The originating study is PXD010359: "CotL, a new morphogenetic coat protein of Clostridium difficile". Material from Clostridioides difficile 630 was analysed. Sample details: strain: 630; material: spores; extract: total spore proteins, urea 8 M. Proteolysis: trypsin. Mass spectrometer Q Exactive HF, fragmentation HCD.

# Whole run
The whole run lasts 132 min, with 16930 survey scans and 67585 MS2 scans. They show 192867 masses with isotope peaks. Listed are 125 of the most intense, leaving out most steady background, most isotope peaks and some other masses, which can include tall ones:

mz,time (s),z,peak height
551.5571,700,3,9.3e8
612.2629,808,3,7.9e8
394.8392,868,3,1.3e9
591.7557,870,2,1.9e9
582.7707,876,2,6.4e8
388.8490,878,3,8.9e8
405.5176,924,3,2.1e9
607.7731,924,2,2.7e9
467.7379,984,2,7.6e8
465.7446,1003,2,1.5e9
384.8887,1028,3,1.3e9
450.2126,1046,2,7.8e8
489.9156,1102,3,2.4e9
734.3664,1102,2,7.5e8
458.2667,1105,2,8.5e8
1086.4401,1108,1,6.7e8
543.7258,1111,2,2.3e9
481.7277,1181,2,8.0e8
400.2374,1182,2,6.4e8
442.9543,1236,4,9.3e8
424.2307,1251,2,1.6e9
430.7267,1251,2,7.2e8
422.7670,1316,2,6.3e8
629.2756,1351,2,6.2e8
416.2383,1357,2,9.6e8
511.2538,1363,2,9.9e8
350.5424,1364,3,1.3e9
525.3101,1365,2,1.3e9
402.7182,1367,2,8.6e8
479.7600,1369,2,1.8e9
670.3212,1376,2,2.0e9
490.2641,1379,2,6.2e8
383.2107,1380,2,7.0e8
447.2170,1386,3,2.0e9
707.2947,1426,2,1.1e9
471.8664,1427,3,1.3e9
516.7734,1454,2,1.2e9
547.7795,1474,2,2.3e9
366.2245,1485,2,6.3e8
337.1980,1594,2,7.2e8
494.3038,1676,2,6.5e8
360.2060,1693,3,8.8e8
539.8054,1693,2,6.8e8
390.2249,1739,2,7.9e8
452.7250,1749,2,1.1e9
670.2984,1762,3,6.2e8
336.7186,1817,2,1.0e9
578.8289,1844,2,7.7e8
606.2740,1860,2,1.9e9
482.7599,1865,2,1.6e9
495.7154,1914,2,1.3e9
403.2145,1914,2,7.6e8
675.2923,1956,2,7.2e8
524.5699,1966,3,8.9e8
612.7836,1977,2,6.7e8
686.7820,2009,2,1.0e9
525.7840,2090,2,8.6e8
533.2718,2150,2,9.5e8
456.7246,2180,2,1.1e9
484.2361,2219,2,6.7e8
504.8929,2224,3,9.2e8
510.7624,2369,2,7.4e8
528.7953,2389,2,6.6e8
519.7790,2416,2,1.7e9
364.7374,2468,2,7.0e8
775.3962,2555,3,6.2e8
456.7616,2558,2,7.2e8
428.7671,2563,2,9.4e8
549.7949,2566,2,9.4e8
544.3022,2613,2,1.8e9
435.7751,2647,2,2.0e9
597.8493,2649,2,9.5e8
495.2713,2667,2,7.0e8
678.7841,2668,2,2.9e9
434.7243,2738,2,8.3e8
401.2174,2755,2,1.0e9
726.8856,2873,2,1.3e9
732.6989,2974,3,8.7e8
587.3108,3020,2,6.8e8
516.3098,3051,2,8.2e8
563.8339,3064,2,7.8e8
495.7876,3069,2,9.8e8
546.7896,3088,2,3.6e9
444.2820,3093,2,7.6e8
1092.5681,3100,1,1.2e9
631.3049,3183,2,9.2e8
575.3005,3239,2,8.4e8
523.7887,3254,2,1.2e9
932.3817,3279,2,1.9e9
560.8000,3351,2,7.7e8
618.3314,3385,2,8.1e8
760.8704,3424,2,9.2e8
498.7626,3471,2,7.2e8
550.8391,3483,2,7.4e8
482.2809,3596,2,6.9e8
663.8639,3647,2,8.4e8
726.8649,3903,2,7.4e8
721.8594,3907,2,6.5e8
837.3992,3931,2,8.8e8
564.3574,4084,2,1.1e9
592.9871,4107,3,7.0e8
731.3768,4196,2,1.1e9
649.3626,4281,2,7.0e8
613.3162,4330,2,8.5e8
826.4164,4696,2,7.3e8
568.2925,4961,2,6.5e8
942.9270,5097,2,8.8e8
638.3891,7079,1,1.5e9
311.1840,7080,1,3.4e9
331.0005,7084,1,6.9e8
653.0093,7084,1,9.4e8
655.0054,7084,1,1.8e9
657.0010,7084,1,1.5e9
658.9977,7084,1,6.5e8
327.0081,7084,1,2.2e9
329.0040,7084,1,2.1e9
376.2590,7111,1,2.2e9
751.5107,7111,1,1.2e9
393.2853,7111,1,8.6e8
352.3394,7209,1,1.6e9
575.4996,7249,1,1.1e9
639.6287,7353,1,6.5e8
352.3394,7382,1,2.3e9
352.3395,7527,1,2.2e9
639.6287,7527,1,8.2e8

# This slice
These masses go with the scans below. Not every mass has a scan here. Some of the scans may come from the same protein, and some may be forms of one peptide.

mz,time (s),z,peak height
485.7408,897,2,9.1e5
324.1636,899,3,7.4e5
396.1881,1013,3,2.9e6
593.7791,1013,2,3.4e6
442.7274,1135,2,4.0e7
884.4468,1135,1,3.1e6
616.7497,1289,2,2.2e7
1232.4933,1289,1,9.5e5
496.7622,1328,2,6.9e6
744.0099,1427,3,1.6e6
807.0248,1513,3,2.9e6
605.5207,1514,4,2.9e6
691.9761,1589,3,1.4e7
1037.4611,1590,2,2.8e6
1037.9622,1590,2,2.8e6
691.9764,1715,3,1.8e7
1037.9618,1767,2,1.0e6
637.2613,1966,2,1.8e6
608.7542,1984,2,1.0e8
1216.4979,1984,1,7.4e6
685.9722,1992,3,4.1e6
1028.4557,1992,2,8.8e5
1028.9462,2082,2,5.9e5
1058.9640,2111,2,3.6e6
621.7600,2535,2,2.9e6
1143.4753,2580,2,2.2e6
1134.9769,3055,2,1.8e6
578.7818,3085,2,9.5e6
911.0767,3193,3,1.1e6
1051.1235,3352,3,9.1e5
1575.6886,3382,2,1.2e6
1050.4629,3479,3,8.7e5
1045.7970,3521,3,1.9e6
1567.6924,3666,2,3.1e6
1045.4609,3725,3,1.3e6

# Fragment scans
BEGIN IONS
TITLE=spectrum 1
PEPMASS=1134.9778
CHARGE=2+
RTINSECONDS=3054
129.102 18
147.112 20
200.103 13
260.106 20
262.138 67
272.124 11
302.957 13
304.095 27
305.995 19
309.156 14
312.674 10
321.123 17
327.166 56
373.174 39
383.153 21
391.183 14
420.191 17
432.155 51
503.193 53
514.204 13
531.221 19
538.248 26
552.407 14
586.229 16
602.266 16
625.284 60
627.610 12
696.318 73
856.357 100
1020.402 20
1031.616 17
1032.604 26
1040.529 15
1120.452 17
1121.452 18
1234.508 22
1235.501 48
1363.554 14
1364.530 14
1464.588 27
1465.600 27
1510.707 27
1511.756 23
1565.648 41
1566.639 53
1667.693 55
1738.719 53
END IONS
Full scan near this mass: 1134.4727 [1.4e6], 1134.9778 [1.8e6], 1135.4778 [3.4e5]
Leading candidate: VDGMQATTTEN(deam)TYC(cam)ASFEDK (confidence 50%); VDGMQATTTENTYC(cam)ASFEDK picked at isotope +1 (confidence 40%)
A deamidated peptide is hard to tell from a heavier isotope of the unmodified one.
Fragment assignments (top candidate):
- y1 +K, 147.11
- y2 +D, 262.14
- y3 +E, 391.18
- y4 +F, 538.25
- y5 +S, 625.28
- y6 +A, 696.32
- y7 +C(cam), 856.36
- y9 +TY, 1120.45
- y10 +N(deam), 1235.50
- y11 +E, 1364.53
- y12 +T, 1465.60
- y13 +T, 1566.64
- y14 +T, 1667.69
- y15 +A, 1738.72
- b3 +VDG, 272.12
- b5 +MQ, 531.22
- b6 +A, 602.27
- y1-18, 129.10
- y3-18, 373.17
- b5-17, 514.20
- int QA, 200.10
- int MQ, 260.11
- int DGM, 304.10
- int DGMQ, 432.16
- y9 M+1, 1121.45

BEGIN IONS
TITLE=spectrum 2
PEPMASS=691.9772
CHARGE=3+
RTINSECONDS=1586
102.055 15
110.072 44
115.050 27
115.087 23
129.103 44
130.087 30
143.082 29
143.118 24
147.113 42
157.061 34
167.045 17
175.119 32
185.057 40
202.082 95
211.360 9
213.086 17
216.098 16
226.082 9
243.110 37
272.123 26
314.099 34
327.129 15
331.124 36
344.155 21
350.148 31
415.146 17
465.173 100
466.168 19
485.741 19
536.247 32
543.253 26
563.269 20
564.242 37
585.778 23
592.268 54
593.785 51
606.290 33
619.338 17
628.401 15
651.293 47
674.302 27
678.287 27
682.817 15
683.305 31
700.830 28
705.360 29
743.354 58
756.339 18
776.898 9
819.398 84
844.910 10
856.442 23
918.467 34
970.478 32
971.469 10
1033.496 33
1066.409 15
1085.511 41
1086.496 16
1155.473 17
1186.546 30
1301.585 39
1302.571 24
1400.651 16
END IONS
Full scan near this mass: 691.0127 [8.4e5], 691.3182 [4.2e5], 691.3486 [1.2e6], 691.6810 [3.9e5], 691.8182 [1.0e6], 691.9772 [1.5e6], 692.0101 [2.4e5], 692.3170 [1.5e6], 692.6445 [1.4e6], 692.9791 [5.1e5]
Leading candidate: SNETNQVDTDNIHC(cam)EAVK (confidence 99%)
Fragment assignments:
- y1 +K, 147.11
- y5, 606.29
- y6 +H, 743.35
- y7 +I, 856.44
- y8 +N, 970.48
- y8^2+, 485.74
- y9 +D, 1085.51
- y9^2+, 543.25
- y10 +T, 1186.55
- y10^2+, 593.79
- y11 +D, 1301.59
- y11^2+, 651.29
- y12 +V, 1400.65
- y12^2+, 700.83
- b2 +SN, 202.08
- b3 +E, 331.12
- y1-18, 129.10
- y1-17, 130.09
- y13-17^2+, 756.34
- b2-17, 185.06
- b3-17, 314.10
- b4-17, 415.15
- int TN, 216.10
- int NQ, 243.11
- int TNQ, 344.16
- imm(E), 102.06
- imm(H), 110.07

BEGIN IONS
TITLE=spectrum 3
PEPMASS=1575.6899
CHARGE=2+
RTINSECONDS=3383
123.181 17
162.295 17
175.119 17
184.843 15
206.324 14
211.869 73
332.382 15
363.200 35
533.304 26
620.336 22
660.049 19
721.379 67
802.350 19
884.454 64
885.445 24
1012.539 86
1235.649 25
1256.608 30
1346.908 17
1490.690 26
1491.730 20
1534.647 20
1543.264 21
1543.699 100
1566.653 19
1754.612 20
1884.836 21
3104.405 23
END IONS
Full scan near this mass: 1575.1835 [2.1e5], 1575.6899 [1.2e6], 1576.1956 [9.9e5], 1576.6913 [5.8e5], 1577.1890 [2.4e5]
Leading candidate: VDGM(ox)QATTTENTYC(cam)ASFEDKYTSGITSR picked at isotope +1 (confidence 90%)
Fragment assignments:
- y1 +R, 175.12
- y3 +TS, 363.20
- y5 +GI, 533.30
- y6 +S, 620.34
- y7 +T, 721.38
- y8 +Y, 884.45
- y9 +K, 1012.54
- y11 +ED, 1256.61
- y16, 1884.84
- parent-17^2+, 1566.65

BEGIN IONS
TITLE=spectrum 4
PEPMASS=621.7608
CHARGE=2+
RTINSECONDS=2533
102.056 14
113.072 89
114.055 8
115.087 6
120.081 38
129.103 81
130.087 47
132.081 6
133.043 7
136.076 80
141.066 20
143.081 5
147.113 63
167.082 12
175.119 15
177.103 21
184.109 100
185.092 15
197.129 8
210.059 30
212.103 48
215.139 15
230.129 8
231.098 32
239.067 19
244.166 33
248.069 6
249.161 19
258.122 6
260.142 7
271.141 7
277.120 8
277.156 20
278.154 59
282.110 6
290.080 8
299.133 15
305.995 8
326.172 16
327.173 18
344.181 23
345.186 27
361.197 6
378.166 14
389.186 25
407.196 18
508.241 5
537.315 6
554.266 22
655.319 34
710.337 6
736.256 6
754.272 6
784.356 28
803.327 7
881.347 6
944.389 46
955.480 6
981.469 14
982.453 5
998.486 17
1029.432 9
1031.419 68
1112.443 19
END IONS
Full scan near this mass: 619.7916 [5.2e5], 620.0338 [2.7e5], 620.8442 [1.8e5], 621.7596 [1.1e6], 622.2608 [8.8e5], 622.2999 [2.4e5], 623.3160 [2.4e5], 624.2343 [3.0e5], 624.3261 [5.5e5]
Leading candidate: (+26)-NASC(cam)ETFEMK (confidence 90%)
Fragment assignments:
- y1 +K, 147.11
- y2 +M, 278.15
- y3 +E, 407.20
- y4 +F, 554.27
- y5 +T, 655.32
- y6 +E, 784.36
- y7 +C(cam), 944.39
- y8 +S, 1031.42
- b1 +(+26)-N, 141.07
- b2 +A, 212.10
- b3 +S, 299.13
- y1-18, 129.10
- y1-17, 130.09
- y2-18, 260.14
- y3-18, 389.19
- b3-17, 282.11
- a1, 113.07
- a2, 184.11
- a3, 271.14
- int ET, 231.10
- int SC(cam), 248.07
- int FE, 277.12
- int C(cam)E, 290.08
- int ETF, 378.17
- imm(E), 102.06
- imm(F), 120.08
- imm(C(cam)), 133.04

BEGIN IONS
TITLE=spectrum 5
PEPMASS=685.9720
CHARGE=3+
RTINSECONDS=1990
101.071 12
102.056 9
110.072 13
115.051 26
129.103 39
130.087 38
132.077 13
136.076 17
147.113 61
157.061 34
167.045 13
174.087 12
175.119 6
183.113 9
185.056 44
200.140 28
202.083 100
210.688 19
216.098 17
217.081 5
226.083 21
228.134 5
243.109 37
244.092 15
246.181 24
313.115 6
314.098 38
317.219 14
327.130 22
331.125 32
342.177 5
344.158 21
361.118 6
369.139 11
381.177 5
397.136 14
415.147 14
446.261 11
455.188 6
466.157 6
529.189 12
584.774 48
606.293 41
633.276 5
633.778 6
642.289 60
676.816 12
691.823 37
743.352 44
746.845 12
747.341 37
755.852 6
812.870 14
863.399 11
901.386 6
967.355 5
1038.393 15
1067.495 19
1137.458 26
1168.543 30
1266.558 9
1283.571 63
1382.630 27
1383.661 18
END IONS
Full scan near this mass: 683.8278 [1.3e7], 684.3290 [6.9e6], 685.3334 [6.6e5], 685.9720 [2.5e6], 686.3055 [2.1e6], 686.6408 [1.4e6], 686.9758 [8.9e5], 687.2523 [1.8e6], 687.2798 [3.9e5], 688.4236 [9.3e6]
Compared with scan 2, this peptide measures about 18.02 Da lighter. The peaks in common include scan 2's b2, b3, y1, y5 and y6. Moved by the same mass, divided by the ion's charge: that scan's y9 to 1067.50, y10 to 1168.54, y10^2+ to 584.77, y11 to 1283.57, y11^2+ to 642.29.
Leading candidate: SNETNQVDTD(-h2o)NIHC(cam)EAVK (confidence 85%)
Fragment assignments:
- y1 +K, 147.11
- y2 +V, 246.18
- y3 +A, 317.22
- y4 +E, 446.26
- y5 +C(cam), 606.29
- y6 +H, 743.35
- y9 +D(-h2o)NI, 1067.50
- y10 +T, 1168.54
- y10^2+, 584.77
- y11 +D, 1283.57
- y11^2+, 642.29
- y12 +V, 1382.63
- y12^2+, 691.82
- y13^2+ +Q, 755.85
- y14^2+ +N, 812.87
- y15^2+ +T, 863.40
- b2 +SN, 202.08
- b3 +E, 331.13
- y1-18, 129.10
- y1-17, 130.09
- y11-17^2+, 633.78
- y13-18^2+, 746.85
- y13-17^2+, 747.34
- b2-17, 185.06
- b3-18, 313.12
- b3-17, 314.10
- b4-17, 415.15
- b5-17, 529.19
- a2, 174.09
- int QV-28, 200.14
- int TN, 216.10
- int DT, 217.08
- int NE-18, 226.08
- int QV, 228.13
- int NQ, 243.11
- int NE, 244.09
- int NQV, 342.18
- int TNQ, 344.16
- int C(cam)EA, 361.12
- imm(Q), 101.07
- imm(E), 102.06
- imm(H), 110.07

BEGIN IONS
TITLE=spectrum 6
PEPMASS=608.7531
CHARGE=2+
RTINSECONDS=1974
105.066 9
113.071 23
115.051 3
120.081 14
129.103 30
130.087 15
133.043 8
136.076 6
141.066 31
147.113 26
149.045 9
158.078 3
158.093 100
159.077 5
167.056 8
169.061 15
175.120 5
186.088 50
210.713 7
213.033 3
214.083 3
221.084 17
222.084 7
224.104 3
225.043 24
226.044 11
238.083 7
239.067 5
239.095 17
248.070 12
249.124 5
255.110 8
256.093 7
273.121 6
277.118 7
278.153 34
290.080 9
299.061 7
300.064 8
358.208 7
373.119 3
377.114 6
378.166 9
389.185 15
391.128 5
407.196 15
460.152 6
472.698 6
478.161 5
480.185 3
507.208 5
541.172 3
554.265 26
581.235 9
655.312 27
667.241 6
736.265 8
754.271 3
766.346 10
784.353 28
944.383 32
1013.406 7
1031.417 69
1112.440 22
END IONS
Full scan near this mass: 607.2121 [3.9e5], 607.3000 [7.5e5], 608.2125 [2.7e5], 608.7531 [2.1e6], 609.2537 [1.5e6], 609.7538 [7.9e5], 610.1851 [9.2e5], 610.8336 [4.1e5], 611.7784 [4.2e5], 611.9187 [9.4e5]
Against scan 4, this peptide measures about 26.02 Da lighter. Shared peaks include that scan's y1, y2, y3, y4, y5, y6, y7 and y8. Shifted by that mass: that scan's b2 to 186.09, b3 to 273.12.
Leading candidate: NASC(cam)ETFEMK (confidence 99%)
Fragment assignments:
- y1 +K, 147.11
- y2 +M, 278.15
- y3 +E, 407.20
- y4 +F, 554.27
- y5 +T, 655.31
- y6 +E, 784.35
- y7 +C(cam), 944.38
- y7^2+, 472.70
- y8 +S, 1031.42
- b2 +NA, 186.09
- b3 +S, 273.12
- y1-18, 129.10
- y1-17, 130.09
- y3-18, 389.19
- y6-18, 766.35
- y8-18, 1013.41
- y8-18^2+, 507.21
- b2-17, 169.06
- b3-18, 255.11
- b3-17, 256.09
- a2, 158.09
- int AS-18, 141.07
- int AS, 159.08
- int SC(cam), 248.07
- int TF, 249.12
- int FE, 277.12
- int C(cam)E, 290.08
- int C(cam)ET-18, 373.12
- int SC(cam)E, 377.11
- int ETF, 378.17
- int C(cam)ET, 391.13
- int SC(cam)ET, 478.16
- imm(F), 120.08
- imm(C(cam)), 133.04

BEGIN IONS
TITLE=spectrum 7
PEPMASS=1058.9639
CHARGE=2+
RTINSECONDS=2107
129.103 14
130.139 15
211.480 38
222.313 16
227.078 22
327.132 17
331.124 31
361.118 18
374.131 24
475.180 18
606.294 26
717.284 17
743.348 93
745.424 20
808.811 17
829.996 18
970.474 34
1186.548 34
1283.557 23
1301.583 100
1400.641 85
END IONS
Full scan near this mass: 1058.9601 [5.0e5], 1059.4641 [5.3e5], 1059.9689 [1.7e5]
Leading candidate: (carb)-SNETNQVDTDNIHC(cam)EAVK (confidence 40%)
Fragment assignments:
- y5, 606.29
- y6 +H, 743.35
- y8 +NI, 970.47
- y10 +TD, 1186.55
- y11 +D, 1301.58
- y12 +V, 1400.64
- b3 +(carb)-SNE, 374.13
- b4 +T, 475.18
- b6 +NQ, 717.28
- y1-18, 129.10
- y11-18, 1283.56
- b2-18, 227.08
- int TDN, 331.12
- int C(cam)EA, 361.12

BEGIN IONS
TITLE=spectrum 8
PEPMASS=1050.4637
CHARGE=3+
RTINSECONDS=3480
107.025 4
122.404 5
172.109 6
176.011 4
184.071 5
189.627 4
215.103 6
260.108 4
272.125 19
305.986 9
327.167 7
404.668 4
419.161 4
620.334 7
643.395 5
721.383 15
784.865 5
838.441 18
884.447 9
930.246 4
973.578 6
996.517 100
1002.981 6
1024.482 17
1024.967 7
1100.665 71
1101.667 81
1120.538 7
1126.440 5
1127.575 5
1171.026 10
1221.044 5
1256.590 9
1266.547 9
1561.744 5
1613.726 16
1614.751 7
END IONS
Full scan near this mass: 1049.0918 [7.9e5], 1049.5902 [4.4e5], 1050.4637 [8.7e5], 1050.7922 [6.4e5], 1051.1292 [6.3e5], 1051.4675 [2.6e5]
Leading candidate: VDGM(ox)QATTTENTYC(cam)ASFEDKYTSGITSR (confidence 90%)
Fragment assignments:
- y6, 620.33
- y7 +T, 721.38
- y8 +Y, 884.45
- y10 +DK, 1127.58
- y11 +E, 1256.59
- y14 +ASF, 1561.74
- y22^2+, 1266.55
- b2 +VD, 215.10
- b3 +G, 272.13
- b4 +M(ox), 419.16

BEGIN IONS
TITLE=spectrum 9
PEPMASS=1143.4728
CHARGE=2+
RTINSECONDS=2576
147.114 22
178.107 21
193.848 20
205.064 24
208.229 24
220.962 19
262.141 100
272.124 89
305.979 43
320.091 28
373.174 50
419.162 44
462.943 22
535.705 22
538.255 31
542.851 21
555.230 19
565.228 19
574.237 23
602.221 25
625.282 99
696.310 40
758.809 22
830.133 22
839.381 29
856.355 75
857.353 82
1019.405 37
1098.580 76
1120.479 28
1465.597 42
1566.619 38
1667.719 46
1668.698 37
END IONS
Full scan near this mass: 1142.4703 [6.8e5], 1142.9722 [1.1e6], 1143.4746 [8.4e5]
Leading candidate: VDGM(ox)QATTTEN(deam)TYC(cam)ASFEDK picked at isotope +1 (confidence 85%); VDGM(ox)QATTTENTYC(cam)ASFEDK picked at isotope +2 (confidence 5%)
A deamidated peptide is hard to tell from a heavier isotope of the unmodified one.
Fragment assignments (top candidate):
- y1 +K, 147.11
- y2 +D, 262.14
- y4 +FE, 538.26
- y5 +S, 625.28
- y6 +A, 696.31
- y7 +C(cam), 856.36
- y8 +Y, 1019.41
- y9 +T, 1120.48
- y12 +TEN(deam), 1465.60
- y13 +T, 1566.62
- b3 +VDG, 272.12
- b4 +M(ox), 419.16
- y3-18, 373.17
- int GM(ox), 205.06
- int DGM(ox), 320.09
- y7 M+1, 857.35

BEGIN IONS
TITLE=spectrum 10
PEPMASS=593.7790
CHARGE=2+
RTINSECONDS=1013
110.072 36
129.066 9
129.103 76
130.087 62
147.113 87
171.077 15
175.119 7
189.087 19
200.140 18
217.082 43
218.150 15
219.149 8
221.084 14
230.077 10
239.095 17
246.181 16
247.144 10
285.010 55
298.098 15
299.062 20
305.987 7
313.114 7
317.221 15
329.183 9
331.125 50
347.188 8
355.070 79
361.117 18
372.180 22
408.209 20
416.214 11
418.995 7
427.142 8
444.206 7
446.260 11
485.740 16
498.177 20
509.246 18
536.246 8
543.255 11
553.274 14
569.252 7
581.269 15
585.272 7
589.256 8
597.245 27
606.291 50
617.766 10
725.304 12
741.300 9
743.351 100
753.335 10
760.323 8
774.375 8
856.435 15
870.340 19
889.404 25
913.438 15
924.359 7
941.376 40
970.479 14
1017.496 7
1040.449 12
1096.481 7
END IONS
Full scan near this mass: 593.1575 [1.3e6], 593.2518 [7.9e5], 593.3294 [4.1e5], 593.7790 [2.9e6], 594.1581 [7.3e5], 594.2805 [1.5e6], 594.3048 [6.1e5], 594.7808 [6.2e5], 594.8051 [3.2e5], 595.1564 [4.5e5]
Against scan 2, the neutral mass is about 887.37 Da lighter. Shared peaks include that scan's y1, y5, y6, y7, y8, y8^2+ and y9^2+.
Leading candidate: TDNIHC(cam)EAVK (confidence 99%)
Fragment assignments:
- y1 +K, 147.11
- y2 +V, 246.18
- y3 +A, 317.22
- y4 +E, 446.26
- y5 +C(cam), 606.29
- y6 +H, 743.35
- y6^2+, 372.18
- y7 +I, 856.44
- y8 +N, 970.48
- y8^2+, 485.74
- y9^2+ +D, 543.26
- b2 +TD, 217.08
- b3 +N, 331.13
- b4 +I, 444.21
- b5 +H, 581.27
- b6 +C(cam), 741.30
- b7 +E, 870.34
- b8 +A, 941.38
- b9 +V, 1040.45
- y1-18, 129.10
- y1-17, 130.09
- b3-18, 313.11
- b8-17, 924.36
- a2, 189.09
- a4, 416.21
- a5, 553.27
- parent-17^2+, 585.27
- int DN, 230.08
- int HC(cam), 298.10
- int C(cam)EA, 361.12
- int HC(cam)E, 427.14
- int HC(cam)EA, 498.18
- imm(H), 110.07

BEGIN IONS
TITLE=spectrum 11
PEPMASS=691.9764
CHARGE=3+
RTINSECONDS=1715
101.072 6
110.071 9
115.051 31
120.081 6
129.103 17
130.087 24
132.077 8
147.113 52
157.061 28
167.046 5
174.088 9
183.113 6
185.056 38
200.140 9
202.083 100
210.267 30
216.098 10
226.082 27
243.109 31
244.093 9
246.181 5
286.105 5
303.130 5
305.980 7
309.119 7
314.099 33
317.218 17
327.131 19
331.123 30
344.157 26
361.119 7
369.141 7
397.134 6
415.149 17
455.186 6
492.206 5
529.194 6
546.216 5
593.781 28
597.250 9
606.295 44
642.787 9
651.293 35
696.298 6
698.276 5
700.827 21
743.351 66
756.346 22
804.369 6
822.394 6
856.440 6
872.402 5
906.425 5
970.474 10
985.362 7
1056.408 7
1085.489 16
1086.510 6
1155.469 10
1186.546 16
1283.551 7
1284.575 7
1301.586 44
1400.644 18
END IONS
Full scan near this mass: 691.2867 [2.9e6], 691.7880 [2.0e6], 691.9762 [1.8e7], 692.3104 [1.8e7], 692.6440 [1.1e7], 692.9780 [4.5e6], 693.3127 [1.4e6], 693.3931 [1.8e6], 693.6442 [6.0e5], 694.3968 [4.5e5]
The same precursor as scan 2, but 2 min later. The peaks in common include scan 2's y8, y9, y10, y10^2+, y11, y11^2+, y12 and y12^2+.
Leading candidate: SNETNQVDTDNIHC(cam)EAVK (confidence 99%)
Fragment assignments:
- y1 +K, 147.11
- y2 +V, 246.18
- y3 +A, 317.22
- y5 +C(cam)E, 606.30
- y6 +H, 743.35
- y7 +I, 856.44
- y8 +N, 970.47
- y9 +D, 1085.49
- y10 +T, 1186.55
- y10^2+, 593.78
- y11 +D, 1301.59
- y11^2+, 651.29
- y12 +V, 1400.64
- y12^2+, 700.83
- y15^2+ +TNQ, 872.40
- b2 +SN, 202.08
- b3 +E, 331.12
- b5 +TN, 546.22
- y1-18, 129.10
- y1-17, 130.09
- y11-18, 1283.55
- y11-17^2+, 642.79
- y13-17^2+, 756.35
- b2-17, 185.06
- b3-17, 314.10
- b4-17, 415.15
- b5-17, 529.19
- a2, 174.09
- a3, 303.13
- int TN, 216.10
- int NE-18, 226.08
- int NQ, 243.11
- int NE, 244.09
- int TNQ, 344.16
- int C(cam)EA, 361.12
- imm(Q), 101.07
- imm(H), 110.07

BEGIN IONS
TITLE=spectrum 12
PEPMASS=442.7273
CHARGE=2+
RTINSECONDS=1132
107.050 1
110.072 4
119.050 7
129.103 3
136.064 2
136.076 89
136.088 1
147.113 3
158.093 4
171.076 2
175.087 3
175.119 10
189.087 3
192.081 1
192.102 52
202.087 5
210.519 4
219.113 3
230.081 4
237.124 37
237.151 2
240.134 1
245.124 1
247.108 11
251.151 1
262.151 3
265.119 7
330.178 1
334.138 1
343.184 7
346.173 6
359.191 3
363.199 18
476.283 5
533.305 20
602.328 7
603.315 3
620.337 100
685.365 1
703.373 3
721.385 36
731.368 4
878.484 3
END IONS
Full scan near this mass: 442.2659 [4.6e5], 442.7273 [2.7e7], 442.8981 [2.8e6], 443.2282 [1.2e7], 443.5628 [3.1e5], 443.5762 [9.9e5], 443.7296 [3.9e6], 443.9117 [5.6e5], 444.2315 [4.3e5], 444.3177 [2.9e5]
Leading candidate: YTSGITSR (confidence 99%)
Fragment assignments:
- y1 +R, 175.12
- y2 +S, 262.15
- y3 +T, 363.20
- y4 +I, 476.28
- y5 +G, 533.31
- y6 +S, 620.34
- y7 +T, 721.39
- b2 +YT, 265.12
- y1-17, 158.09
- y2-17, 245.12
- y3-17, 346.17
- y6-18, 602.33
- y6-17, 603.32
- y7-18, 703.37
- b2-18, 247.11
- b3-18, 334.14
- a2, 237.12
- int TS-18, 171.08
- int TS, 189.09
- int TSGI, 359.19
- imm(Y), 136.08

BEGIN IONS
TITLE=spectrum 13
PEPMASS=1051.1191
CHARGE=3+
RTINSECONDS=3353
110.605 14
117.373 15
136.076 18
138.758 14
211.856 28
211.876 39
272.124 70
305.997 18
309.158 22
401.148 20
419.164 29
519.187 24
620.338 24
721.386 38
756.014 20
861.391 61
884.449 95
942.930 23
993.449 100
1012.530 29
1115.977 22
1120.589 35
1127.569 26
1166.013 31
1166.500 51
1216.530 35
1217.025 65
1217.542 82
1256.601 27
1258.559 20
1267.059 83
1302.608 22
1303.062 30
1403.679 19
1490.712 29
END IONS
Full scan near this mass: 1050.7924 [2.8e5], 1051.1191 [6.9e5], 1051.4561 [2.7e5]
Leading candidate: VDGM(ox)QATTTEN(deam)TYC(cam)ASFEDKYTSGITSR picked at isotope +1 (confidence 90%)
Fragment assignments:
- y6, 620.34
- y7 +T, 721.39
- y8 +Y, 884.45
- y9 +K, 1012.53
- y10 +D, 1127.57
- y11 +E, 1256.60
- y12 +F, 1403.68
- y13 +S, 1490.71
- y15^2+ +C(cam)A, 861.39
- y16^2+ +Y, 942.93
- y17^2+ +T, 993.45
- y20^2+ +TEN(deam), 1166.01
- y21^2+ +T, 1216.53
- y22^2+ +T, 1267.06
- b3 +VDG, 272.12
- b4 +M(ox), 419.16
- y22-17^2+, 1258.56
- b4-18, 401.15
- imm(Y), 136.08
- y21^2+ M+1, 1217.03

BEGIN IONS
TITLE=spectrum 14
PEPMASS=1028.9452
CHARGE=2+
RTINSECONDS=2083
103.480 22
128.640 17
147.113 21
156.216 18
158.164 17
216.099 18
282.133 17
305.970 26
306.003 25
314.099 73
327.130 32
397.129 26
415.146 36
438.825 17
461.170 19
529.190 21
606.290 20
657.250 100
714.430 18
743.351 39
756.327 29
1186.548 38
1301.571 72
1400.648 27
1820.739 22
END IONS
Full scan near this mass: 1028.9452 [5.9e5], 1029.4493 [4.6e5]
Compared with scan 11, the neutral mass is about 17.03 Da lighter. The peaks in common include that scan's y1, y5, y6, y10, y11 and y12. Shifted by that mass: that scan's b3 to 314.10, b5 to 529.19.
Leading candidate: SN(-nh3)ETNQVDTDNIHC(cam)EAVK (confidence 70%)
Fragment assignments:
- y1 +K, 147.11
- y5, 606.29
- y6 +H, 743.35
- y10, 1186.55
- y11 +D, 1301.57
- y12 +V, 1400.65
- b3 +SN(-nh3)E, 314.10
- b4 +T, 415.15
- b5 +N, 529.19
- b6 +Q, 657.25
- b7 +V, 756.33
- b4-18, 397.13
- int TN, 216.10

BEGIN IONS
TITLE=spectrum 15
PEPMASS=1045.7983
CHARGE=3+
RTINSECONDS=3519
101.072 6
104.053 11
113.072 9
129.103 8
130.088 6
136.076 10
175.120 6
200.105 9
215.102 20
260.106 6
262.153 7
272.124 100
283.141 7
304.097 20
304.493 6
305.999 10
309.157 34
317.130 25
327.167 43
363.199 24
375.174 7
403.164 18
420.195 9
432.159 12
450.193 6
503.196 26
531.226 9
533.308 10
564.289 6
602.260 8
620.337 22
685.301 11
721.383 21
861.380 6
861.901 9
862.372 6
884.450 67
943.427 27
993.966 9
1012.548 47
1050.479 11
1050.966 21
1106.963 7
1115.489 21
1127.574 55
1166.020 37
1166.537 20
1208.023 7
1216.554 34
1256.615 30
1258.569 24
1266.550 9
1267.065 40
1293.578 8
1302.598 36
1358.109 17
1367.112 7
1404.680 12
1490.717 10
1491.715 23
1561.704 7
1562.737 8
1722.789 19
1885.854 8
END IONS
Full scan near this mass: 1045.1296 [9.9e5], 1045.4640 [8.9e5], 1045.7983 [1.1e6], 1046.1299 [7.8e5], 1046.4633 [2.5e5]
Leading candidate: VDGMQATTTEN(deam)TYC(cam)ASFEDKYTSGITSR picked at isotope +1 (confidence 90%)
Fragment assignments:
- y1 +R, 175.12
- y2 +S, 262.15
- y3 +T, 363.20
- y5 +GI, 533.31
- y6 +S, 620.34
- y7 +T, 721.38
- y8 +Y, 884.45
- y9 +K, 1012.55
- y10 +D, 1127.57
- y10^2+, 564.29
- y11 +E, 1256.62
- y13 +SF, 1490.72
- y15^2+ +C(cam)A, 861.38
- y18^2+ +N(deam)TY, 1050.97
- y19^2+ +E, 1115.49
- y20^2+ +T, 1166.02
- y21^2+ +T, 1216.55
- y22^2+ +T, 1267.07
- y23^2+ +A, 1302.60
- b2 +VD, 215.10
- b3 +G, 272.12
- b4 +M, 403.16
- b5 +Q, 531.23
- b6 +A, 602.26
- y19-17^2+, 1106.96
- y21-17^2+, 1208.02
- y23-18^2+, 1293.58
- y24-17^2+, 1358.11
- b7-18, 685.30
- a4, 375.17
- int QA, 200.11
- int MQ, 260.11
- int DGM, 304.10
- int GMQ, 317.13
- int DGMQ, 432.16
- imm(Q), 101.07
- imm(M), 104.05
- imm(Y), 136.08
- y13 M+1, 1491.72

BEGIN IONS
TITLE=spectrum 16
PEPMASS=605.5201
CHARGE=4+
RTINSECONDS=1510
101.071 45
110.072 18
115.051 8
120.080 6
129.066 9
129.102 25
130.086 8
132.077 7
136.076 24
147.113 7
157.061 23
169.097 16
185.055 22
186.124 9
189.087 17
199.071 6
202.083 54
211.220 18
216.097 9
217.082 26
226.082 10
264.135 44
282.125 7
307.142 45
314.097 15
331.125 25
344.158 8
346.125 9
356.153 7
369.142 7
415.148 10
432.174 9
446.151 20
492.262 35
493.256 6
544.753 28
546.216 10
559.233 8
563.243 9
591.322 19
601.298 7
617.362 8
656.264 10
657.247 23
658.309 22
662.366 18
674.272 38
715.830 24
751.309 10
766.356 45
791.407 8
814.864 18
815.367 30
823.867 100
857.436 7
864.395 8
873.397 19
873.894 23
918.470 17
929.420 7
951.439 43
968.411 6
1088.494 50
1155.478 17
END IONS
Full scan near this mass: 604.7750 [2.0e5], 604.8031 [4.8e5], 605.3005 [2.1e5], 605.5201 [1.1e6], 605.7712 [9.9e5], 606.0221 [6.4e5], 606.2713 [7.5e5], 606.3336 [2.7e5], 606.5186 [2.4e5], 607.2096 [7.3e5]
Against scan 2, the neutral mass is about 345.14 Da heavier. Recurring here: that scan's b2, b3 and y1. Shifted by that mass, divided by the ion's charge: that scan's y5 to 951.44 (y7 here), y6 to 1088.49 (y8 here), y8^2+ to 658.31 (y10^2+ here), y9^2+ to 715.83 (y11^2+ here), y10^2+ to 766.36 (y12^2+ here).
Leading candidate: SNETNQVDTDNIHC(cam)EAVK(cam)C(cam)K (confidence 90%)
Fragment assignments:
- y1 +K, 147.11
- y2 +C(cam), 307.14
- y3 +K(cam), 492.26
- y4 +V, 591.32
- y5 +A, 662.37
- y6 +E, 791.41
- y7 +C(cam), 951.44
- y8 +H, 1088.49
- y8^2+, 544.75
- y9^2+ +I, 601.30
- y10^2+ +N, 658.31
- y11^2+ +D, 715.83
- y12^2+ +T, 766.36
- y13^2+ +D, 823.87
- y14^2+ +V, 873.40
- b2 +SN, 202.08
- b3 +E, 331.13
- b4 +T, 432.17
- b5 +N, 546.22
- b6 +Q, 674.27
- y1-18, 129.10
- y1-17, 130.09
- y13-18^2+, 814.86
- y13-17^2+, 815.37
- y14-18^2+, 864.40
- b2-17, 185.06
- b3-17, 314.10
- b4-17, 415.15
- b6-18, 656.26
- b6-17, 657.25
- int DT-28, 189.09
- int DT-18, 199.07
- int TN, 216.10
- int DT, 217.08
- int TNQ, 344.16
- int DTDN, 446.15
- imm(Q), 101.07
- imm(H), 110.07
- y14^2+ M+1, 873.89

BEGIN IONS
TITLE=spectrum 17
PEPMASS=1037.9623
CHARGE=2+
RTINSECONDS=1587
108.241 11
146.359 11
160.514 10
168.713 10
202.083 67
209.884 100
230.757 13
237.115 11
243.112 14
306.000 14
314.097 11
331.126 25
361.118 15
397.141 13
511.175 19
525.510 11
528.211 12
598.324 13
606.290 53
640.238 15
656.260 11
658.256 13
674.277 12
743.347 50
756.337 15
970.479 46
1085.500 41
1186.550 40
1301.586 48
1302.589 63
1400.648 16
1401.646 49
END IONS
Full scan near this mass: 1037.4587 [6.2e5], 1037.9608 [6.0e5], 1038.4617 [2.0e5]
Leading candidate: SNETNQVDTDNIHC(cam)EAVK picked at isotope +1 (confidence 99%)
Fragment assignments:
- y5, 606.29
- y6 +H, 743.35
- y8 +NI, 970.48
- y9 +D, 1085.50
- y10 +T, 1186.55
- y11 +D, 1301.59
- y12 +V, 1400.65
- b2 +SN, 202.08
- b3 +E, 331.13
- b6 +TNQ, 674.28
- y13-17^2+, 756.34
- b3-17, 314.10
- b5-18, 528.21
- b6-18, 656.26
- int C(cam)EA, 361.12
- y11 M+1, 1302.59
- y12 M+1, 1401.65

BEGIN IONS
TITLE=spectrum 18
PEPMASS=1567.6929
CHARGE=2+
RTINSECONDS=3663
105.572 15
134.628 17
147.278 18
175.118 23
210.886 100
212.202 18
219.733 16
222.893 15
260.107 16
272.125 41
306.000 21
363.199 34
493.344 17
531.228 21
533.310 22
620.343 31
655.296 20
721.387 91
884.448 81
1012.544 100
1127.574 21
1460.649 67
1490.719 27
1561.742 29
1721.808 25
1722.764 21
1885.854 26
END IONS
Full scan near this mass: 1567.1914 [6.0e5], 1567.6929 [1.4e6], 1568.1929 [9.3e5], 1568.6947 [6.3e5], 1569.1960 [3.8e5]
Leading candidate: VDGMQATTTENTYC(cam)ASFEDKYTSGITSR picked at isotope +1 (confidence 85%)
Fragment assignments:
- y1 +R, 175.12
- y3 +TS, 363.20
- y5 +GI, 533.31
- y6 +S, 620.34
- y7 +T, 721.39
- y8 +Y, 884.45
- y9 +K, 1012.54
- y10 +D, 1127.57
- y13 +SFE, 1490.72
- y14 +A, 1561.74
- y15 +C(cam), 1721.81
- b3 +VDG, 272.13
- b5 +MQ, 531.23
- int MQ, 260.11

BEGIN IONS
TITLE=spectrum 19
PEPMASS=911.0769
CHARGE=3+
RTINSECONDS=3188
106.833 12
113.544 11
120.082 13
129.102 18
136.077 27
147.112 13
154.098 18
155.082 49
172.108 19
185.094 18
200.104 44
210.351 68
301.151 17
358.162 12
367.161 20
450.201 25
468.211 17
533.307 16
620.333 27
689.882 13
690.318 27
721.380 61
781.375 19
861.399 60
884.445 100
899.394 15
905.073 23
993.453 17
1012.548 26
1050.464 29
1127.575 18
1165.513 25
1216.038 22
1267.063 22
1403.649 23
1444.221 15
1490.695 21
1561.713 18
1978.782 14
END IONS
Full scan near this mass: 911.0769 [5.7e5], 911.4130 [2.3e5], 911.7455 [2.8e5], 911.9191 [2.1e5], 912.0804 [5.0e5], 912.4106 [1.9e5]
Relative to scan 12, the neutral mass is about 1846.77 Da heavier. The peaks in common include scan 12's y5, y6 and y7.
Leading candidate: QATTTENTYC(cam)ASFEDKYTSGITSR (confidence 99%)
Fragment assignments:
- y5, 533.31
- y6 +S, 620.33
- y7 +T, 721.38
- y8 +Y, 884.45
- y9 +K, 1012.55
- y10 +D, 1127.58
- y13 +SFE, 1490.70
- y14^2+ +A, 781.38
- y15^2+ +C(cam), 861.40
- y17^2+ +TY, 993.45
- y18^2+ +N, 1050.46
- y20^2+ +TE, 1165.51
- y21^2+ +T, 1216.04
- b2 +QA, 200.10
- b3 +T, 301.15
- a2, 172.11
- parent-18^3+, 905.07
- imm(F), 120.08
- imm(Y), 136.08

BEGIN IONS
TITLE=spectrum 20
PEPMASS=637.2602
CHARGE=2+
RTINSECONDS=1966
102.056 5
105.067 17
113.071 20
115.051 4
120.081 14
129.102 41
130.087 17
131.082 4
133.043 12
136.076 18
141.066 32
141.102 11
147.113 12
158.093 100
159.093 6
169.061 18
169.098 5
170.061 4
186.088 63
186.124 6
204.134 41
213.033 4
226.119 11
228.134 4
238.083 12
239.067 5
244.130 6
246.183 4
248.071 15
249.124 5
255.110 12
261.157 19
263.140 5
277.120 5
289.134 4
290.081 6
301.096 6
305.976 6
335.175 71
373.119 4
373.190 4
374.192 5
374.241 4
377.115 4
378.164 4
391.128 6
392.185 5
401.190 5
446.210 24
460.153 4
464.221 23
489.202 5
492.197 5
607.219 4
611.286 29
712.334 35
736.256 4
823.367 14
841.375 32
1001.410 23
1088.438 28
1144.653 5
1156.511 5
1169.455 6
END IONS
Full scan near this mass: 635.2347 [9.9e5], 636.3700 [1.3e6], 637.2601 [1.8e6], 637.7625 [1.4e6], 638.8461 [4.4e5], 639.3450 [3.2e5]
Relative to scan 6, this peptide measures about 57.01 Da heavier. The peaks in common include scan 6's b2 and y1. Moved by the same mass: scan 6's y2 to 335.18, y3 to 464.22, y4 to 611.29, y5 to 712.33, y6 to 841.38.
Leading candidate: NASC(cam)ETFEM(cam)K (confidence 65%); NASC(cam)ETFEMK(cam) (confidence 10%)
Localization is not certain.
Fragment assignments (top candidate):
- y1 +K, 147.11
- y2 +M(cam), 335.18
- y3 +E, 464.22
- y4 +F, 611.29
- y5 +T, 712.33
- y6 +E, 841.38
- y7 +C(cam), 1001.41
- y8 +S, 1088.44
- b2 +NA, 186.09
- y1-18, 129.10
- y1-17, 130.09
- y3-18, 446.21
- y6-18, 823.37
- y7-18^2+, 492.20
- b2-17, 169.06
- b3-18, 255.11
- a2, 158.09
- int SC(cam), 248.07
- int TF, 249.12
- int FE, 277.12
- int C(cam)E, 290.08
- int C(cam)ET-18, 373.12
- int SC(cam)E, 377.12
- int ETF, 378.16
- int C(cam)ET, 391.13
- imm(E), 102.06
- imm(F), 120.08
- imm(C(cam)), 133.04

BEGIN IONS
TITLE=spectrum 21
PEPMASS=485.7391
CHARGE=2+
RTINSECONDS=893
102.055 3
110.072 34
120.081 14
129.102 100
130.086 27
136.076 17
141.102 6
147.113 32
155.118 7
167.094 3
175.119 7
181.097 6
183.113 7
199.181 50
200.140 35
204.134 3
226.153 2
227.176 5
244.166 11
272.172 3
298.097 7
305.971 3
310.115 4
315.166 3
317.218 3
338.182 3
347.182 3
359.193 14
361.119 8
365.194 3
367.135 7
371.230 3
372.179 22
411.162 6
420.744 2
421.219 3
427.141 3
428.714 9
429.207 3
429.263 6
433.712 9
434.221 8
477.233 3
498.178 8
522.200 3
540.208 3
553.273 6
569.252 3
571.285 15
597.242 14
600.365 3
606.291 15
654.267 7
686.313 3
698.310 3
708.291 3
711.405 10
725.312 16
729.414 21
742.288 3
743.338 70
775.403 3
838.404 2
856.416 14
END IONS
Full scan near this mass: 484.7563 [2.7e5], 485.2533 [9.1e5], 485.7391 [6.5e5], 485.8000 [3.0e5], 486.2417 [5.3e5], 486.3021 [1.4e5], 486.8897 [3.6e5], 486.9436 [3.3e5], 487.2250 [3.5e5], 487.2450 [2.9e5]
Compared with scan 10, the neutral mass is about 216.08 Da lighter. Shared peaks include scan 10's y1, y3, y5 and y6^2+. Shifted by that mass: that scan's b5 to 365.19 (b3 here), b7 to 654.27 (b5 here), b8 to 725.31 (b6 here).
Leading candidate: NIHC(cam)EAVK (confidence 90%)
Fragment assignments:
- y1 +K, 147.11
- y3 +AV, 317.22
- y5 +C(cam)E, 606.29
- y6^2+ +H, 372.18
- b3 +NIH, 365.19
- b5 +C(cam)E, 654.27
- b6 +A, 725.31
- y1-18, 129.10
- y1-17, 130.09
- b3-18, 347.18
- a2, 200.14
- parent-17^2+, 477.23
- int C(cam)EA, 361.12
- int HC(cam)E, 427.14
- int HC(cam)EA, 498.18
- imm(E), 102.06
- imm(H), 110.07

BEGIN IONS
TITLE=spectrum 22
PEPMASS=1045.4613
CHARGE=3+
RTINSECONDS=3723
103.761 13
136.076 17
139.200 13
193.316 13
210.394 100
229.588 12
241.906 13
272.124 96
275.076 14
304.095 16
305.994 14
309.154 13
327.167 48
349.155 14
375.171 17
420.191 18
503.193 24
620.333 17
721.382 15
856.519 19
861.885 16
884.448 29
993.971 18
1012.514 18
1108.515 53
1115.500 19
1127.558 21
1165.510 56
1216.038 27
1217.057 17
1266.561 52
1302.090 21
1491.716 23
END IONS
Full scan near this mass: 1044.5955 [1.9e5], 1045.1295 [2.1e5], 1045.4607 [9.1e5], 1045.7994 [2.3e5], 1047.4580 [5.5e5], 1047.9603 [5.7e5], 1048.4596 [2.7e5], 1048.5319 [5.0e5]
Leading candidate: VDGMQATTTENTYC(cam)ASFEDKYTSGITSR picked at isotope +1 (confidence 90%)
Fragment assignments:
- y6, 620.33
- y7 +T, 721.38
- y8 +Y, 884.45
- y10 +DK, 1127.56
- y20^2+, 1165.51
- y21^2+ +T, 1216.04
- y22^2+ +T, 1266.56
- y23^2+ +A, 1302.09
- b3 +VDG, 272.12
- int DGM, 304.10
- imm(Y), 136.08

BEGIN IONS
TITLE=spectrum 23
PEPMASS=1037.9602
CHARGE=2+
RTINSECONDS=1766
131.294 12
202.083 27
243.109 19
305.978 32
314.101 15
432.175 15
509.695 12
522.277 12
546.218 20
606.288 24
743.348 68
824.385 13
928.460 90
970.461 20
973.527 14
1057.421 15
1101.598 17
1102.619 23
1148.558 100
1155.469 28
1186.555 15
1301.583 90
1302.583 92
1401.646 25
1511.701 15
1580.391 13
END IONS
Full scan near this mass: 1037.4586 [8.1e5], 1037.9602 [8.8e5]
Leading candidate: SNETNQVDTDNIHC(cam)EAVK picked at isotope +1 (confidence 90%)
Fragment assignments:
- y5, 606.29
- y6 +H, 743.35
- y8 +NI, 970.46
- y10 +TD, 1186.56
- y11 +D, 1301.58
- b2 +SN, 202.08
- b4 +ET, 432.18
- b5 +N, 546.22
- y13-17, 1511.70
- b3-17, 314.10
- y11 M+1, 1302.58

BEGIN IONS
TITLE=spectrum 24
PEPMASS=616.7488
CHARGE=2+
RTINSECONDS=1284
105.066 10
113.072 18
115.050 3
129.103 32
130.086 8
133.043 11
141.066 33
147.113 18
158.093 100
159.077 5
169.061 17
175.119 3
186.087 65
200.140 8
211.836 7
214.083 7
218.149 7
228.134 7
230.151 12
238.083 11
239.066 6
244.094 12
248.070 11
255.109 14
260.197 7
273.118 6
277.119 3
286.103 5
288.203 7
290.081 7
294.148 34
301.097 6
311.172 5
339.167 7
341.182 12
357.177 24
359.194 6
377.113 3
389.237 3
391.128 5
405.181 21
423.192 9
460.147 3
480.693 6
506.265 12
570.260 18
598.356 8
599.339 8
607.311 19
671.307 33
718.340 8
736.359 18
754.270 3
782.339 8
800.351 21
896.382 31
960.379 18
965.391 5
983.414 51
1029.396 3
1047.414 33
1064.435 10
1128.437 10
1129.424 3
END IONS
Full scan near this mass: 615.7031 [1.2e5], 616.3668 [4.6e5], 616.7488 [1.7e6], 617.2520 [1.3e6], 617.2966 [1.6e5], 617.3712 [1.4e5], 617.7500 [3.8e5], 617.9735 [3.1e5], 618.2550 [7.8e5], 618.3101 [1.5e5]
Relative to scan 6, the neutral mass is about 15.99 Da heavier. Recurring here: that scan's b2, b3 and y1. Moved by the same mass: scan 6's y2 to 294.15, y3 to 423.19, y4 to 570.26, y5 to 671.31, y6 to 800.35.
Leading candidate: NASC(cam)ETFEM(ox)K (confidence 99%)
Fragment assignments:
- y1 +K, 147.11
- y2 +M(ox), 294.15
- y3 +E, 423.19
- y4 +F, 570.26
- y5 +T, 671.31
- y6 +E, 800.35
- y7 +C(cam), 960.38
- y7^2+, 480.69
- y8 +S, 1047.41
- b2 +NA, 186.09
- b3 +S, 273.12
- y1-18, 129.10
- y1-17, 130.09
- y2-64, 230.15
- y2-17, 277.12
- y3-64, 359.19
- y3-18, 405.18
- y4-64, 506.27
- y5-64, 607.31
- y6-18, 782.34
- y7-64, 896.38
- y8-64, 983.41
- y8-18, 1029.40
- b2-17, 169.06
- b3-18, 255.11
- a2, 158.09
- int AS-18, 141.07
- int AS, 159.08
- int SC(cam), 248.07
- int C(cam)E, 290.08
- int SC(cam)E, 377.11
- int C(cam)ET, 391.13
- imm(C(cam)), 133.04

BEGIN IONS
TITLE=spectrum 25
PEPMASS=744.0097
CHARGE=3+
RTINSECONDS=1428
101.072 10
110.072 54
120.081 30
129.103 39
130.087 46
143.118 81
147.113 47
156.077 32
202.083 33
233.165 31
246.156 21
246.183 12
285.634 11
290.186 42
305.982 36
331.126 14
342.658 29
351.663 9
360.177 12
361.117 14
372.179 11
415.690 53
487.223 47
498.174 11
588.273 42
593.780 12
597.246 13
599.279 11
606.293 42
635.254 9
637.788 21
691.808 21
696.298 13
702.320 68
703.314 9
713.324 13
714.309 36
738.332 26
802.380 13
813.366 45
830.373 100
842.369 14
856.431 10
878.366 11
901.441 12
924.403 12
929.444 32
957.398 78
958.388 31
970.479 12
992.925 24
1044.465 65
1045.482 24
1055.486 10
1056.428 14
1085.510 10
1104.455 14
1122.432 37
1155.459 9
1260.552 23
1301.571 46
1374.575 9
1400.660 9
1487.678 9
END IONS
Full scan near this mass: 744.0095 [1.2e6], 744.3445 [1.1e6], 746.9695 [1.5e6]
Compared with scan 2, this peptide measures about 156.10 Da heavier. The peaks in common include that scan's y1, y5, y7, y8, y9, y10^2+, y11 and y12. Moved by the same mass: that scan's b3 to 487.22 (b4 here).
Leading candidate: RSNETNQVDTDNIHC(cam)EAVK (confidence 99%)
Fragment assignments:
- y1 +K, 147.11
- y2 +V, 246.18
- y5 +C(cam)EA, 606.29
- y6^2+ +H, 372.18
- y7 +I, 856.43
- y8 +N, 970.48
- y9 +D, 1085.51
- y10^2+ +T, 593.78
- y11 +D, 1301.57
- y12 +V, 1400.66
- b4, 487.22
- b5 +T, 588.27
- b6 +N, 702.32
- b6^2+, 351.66
- b7 +Q, 830.37
- b7^2+, 415.69
- b8 +V, 929.44
- b9 +D, 1044.47
- b11 +TD, 1260.55
- b12 +N, 1374.58
- b13 +I, 1487.68
- b16^2+ +HC(cam)E, 957.40
- b17^2+ +A, 992.93
- y1-18, 129.10
- y1-17, 130.09
- y14-17^2+, 813.37
- b5-18^2+, 285.63
- b6-18^2+, 342.66
- a7, 802.38
- parent-17^3+, 738.33
- int SN, 202.08
- int SNE, 331.13
- int C(cam)EA, 361.12
- int HC(cam)EA, 498.17
- imm(Q), 101.07
- imm(H), 110.07

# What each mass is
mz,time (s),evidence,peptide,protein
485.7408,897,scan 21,NIHC(cam)EAVK,DUF1540 domain-containing protein (Q185P6)
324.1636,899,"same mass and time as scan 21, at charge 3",NIHC(cam)EAVK,DUF1540 domain-containing protein (Q185P6)
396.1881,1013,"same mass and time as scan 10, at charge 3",TDNIHC(cam)EAVK,DUF1540 domain-containing protein (Q185P6)
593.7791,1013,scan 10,TDNIHC(cam)EAVK,DUF1540 domain-containing protein (Q185P6)
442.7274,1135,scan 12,YTSGITSR,DUF1540 domain-containing protein (Q185P6)
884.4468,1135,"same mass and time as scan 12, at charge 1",YTSGITSR,DUF1540 domain-containing protein (Q185P6)
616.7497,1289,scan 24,NASC(cam)ETFEM(ox)K,DUF1540 domain-containing protein (Q185P6)
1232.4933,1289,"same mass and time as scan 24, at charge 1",NASC(cam)ETFEM(ox)K,DUF1540 domain-containing protein (Q185P6)
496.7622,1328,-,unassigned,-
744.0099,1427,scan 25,RSNETNQVDTDNIHC(cam)EAVK,DUF1540 domain-containing protein (Q185P6)
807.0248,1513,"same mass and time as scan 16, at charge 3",SNETNQVDTDNIHC(cam)EAVK(cam)C(cam)K,DUF1540 domain-containing protein (Q185P6)
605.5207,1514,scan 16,SNETNQVDTDNIHC(cam)EAVK(cam)C(cam)K,DUF1540 domain-containing protein (Q185P6)
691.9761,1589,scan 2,SNETNQVDTDNIHC(cam)EAVK,DUF1540 domain-containing protein (Q185P6)
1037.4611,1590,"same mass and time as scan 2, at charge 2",SNETNQVDTDNIHC(cam)EAVK,DUF1540 domain-containing protein (Q185P6)
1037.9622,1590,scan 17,SNETNQVDTDNIHC(cam)EAVK picked at isotope +1,DUF1540 domain-containing protein (Q185P6)
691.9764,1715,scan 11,SNETNQVDTDNIHC(cam)EAVK,DUF1540 domain-containing protein (Q185P6)
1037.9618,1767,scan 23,SNETNQVDTDNIHC(cam)EAVK picked at isotope +1,DUF1540 domain-containing protein (Q185P6)
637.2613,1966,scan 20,NASC(cam)ETFEM(cam)K (uncertain),"DUF1540 domain-containing protein (Q185P6), if the peptide is right"
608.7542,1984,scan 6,NASC(cam)ETFEMK,DUF1540 domain-containing protein (Q185P6)
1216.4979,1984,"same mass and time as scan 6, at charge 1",NASC(cam)ETFEMK,DUF1540 domain-containing protein (Q185P6)
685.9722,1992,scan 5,SNETNQVDTD(-h2o)NIHC(cam)EAVK,DUF1540 domain-containing protein (Q185P6)
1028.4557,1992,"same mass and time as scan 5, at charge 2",SNETNQVDTD(-h2o)NIHC(cam)EAVK,DUF1540 domain-containing protein (Q185P6)
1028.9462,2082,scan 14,SN(-nh3)ETNQVDTDNIHC(cam)EAVK (uncertain),"DUF1540 domain-containing protein (Q185P6), if the peptide is right"
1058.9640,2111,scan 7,(carb)-SNETNQVDTDNIHC(cam)EAVK (only a guess),"DUF1540 domain-containing protein (Q185P6), if the peptide is right"
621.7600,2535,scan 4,(+26)-NASC(cam)ETFEMK,DUF1540 domain-containing protein (Q185P6)
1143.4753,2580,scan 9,VDGM(ox)QATTTEN(deam)TYC(cam)ASFEDK picked at isotope +1,DUF1540 domain-containing protein (Q185P6)
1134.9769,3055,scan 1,VDGMQATTTEN(deam)TYC(cam)ASFEDK (uncertain),DUF1540 domain-containing protein (Q185P6)
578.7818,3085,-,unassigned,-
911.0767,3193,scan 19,QATTTENTYC(cam)ASFEDKYTSGITSR,DUF1540 domain-containing protein (Q185P6)
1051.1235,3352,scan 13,VDGM(ox)QATTTEN(deam)TYC(cam)ASFEDKYTSGITSR picked at isotope +1,DUF1540 domain-containing protein (Q185P6)
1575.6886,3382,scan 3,VDGM(ox)QATTTENTYC(cam)ASFEDKYTSGITSR picked at isotope +1,DUF1540 domain-containing protein (Q185P6)
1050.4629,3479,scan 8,VDGM(ox)QATTTENTYC(cam)ASFEDKYTSGITSR,DUF1540 domain-containing protein (Q185P6)
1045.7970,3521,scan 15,VDGMQATTTEN(deam)TYC(cam)ASFEDKYTSGITSR picked at isotope +1,DUF1540 domain-containing protein (Q185P6)
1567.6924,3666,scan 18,VDGMQATTTENTYC(cam)ASFEDKYTSGITSR picked at isotope +1,DUF1540 domain-containing protein (Q185P6)
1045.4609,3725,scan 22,VDGMQATTTENTYC(cam)ASFEDKYTSGITSR picked at isotope +1,DUF1540 domain-containing protein (Q185P6)

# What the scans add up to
- Scans 1, 2, 3, 4, 5, 6, 8, 9, 10, 11, 12, 13, 15, 16, 17, 18, 19, 21, 22, 23, 24 and 25: 10 peptides of DUF1540 domain-containing protein (CD630_23750, Q185P6). These scans cover residues 28-75 and 93-102 of its 102 residues. Scans 7, 14 and 20 may belong here too.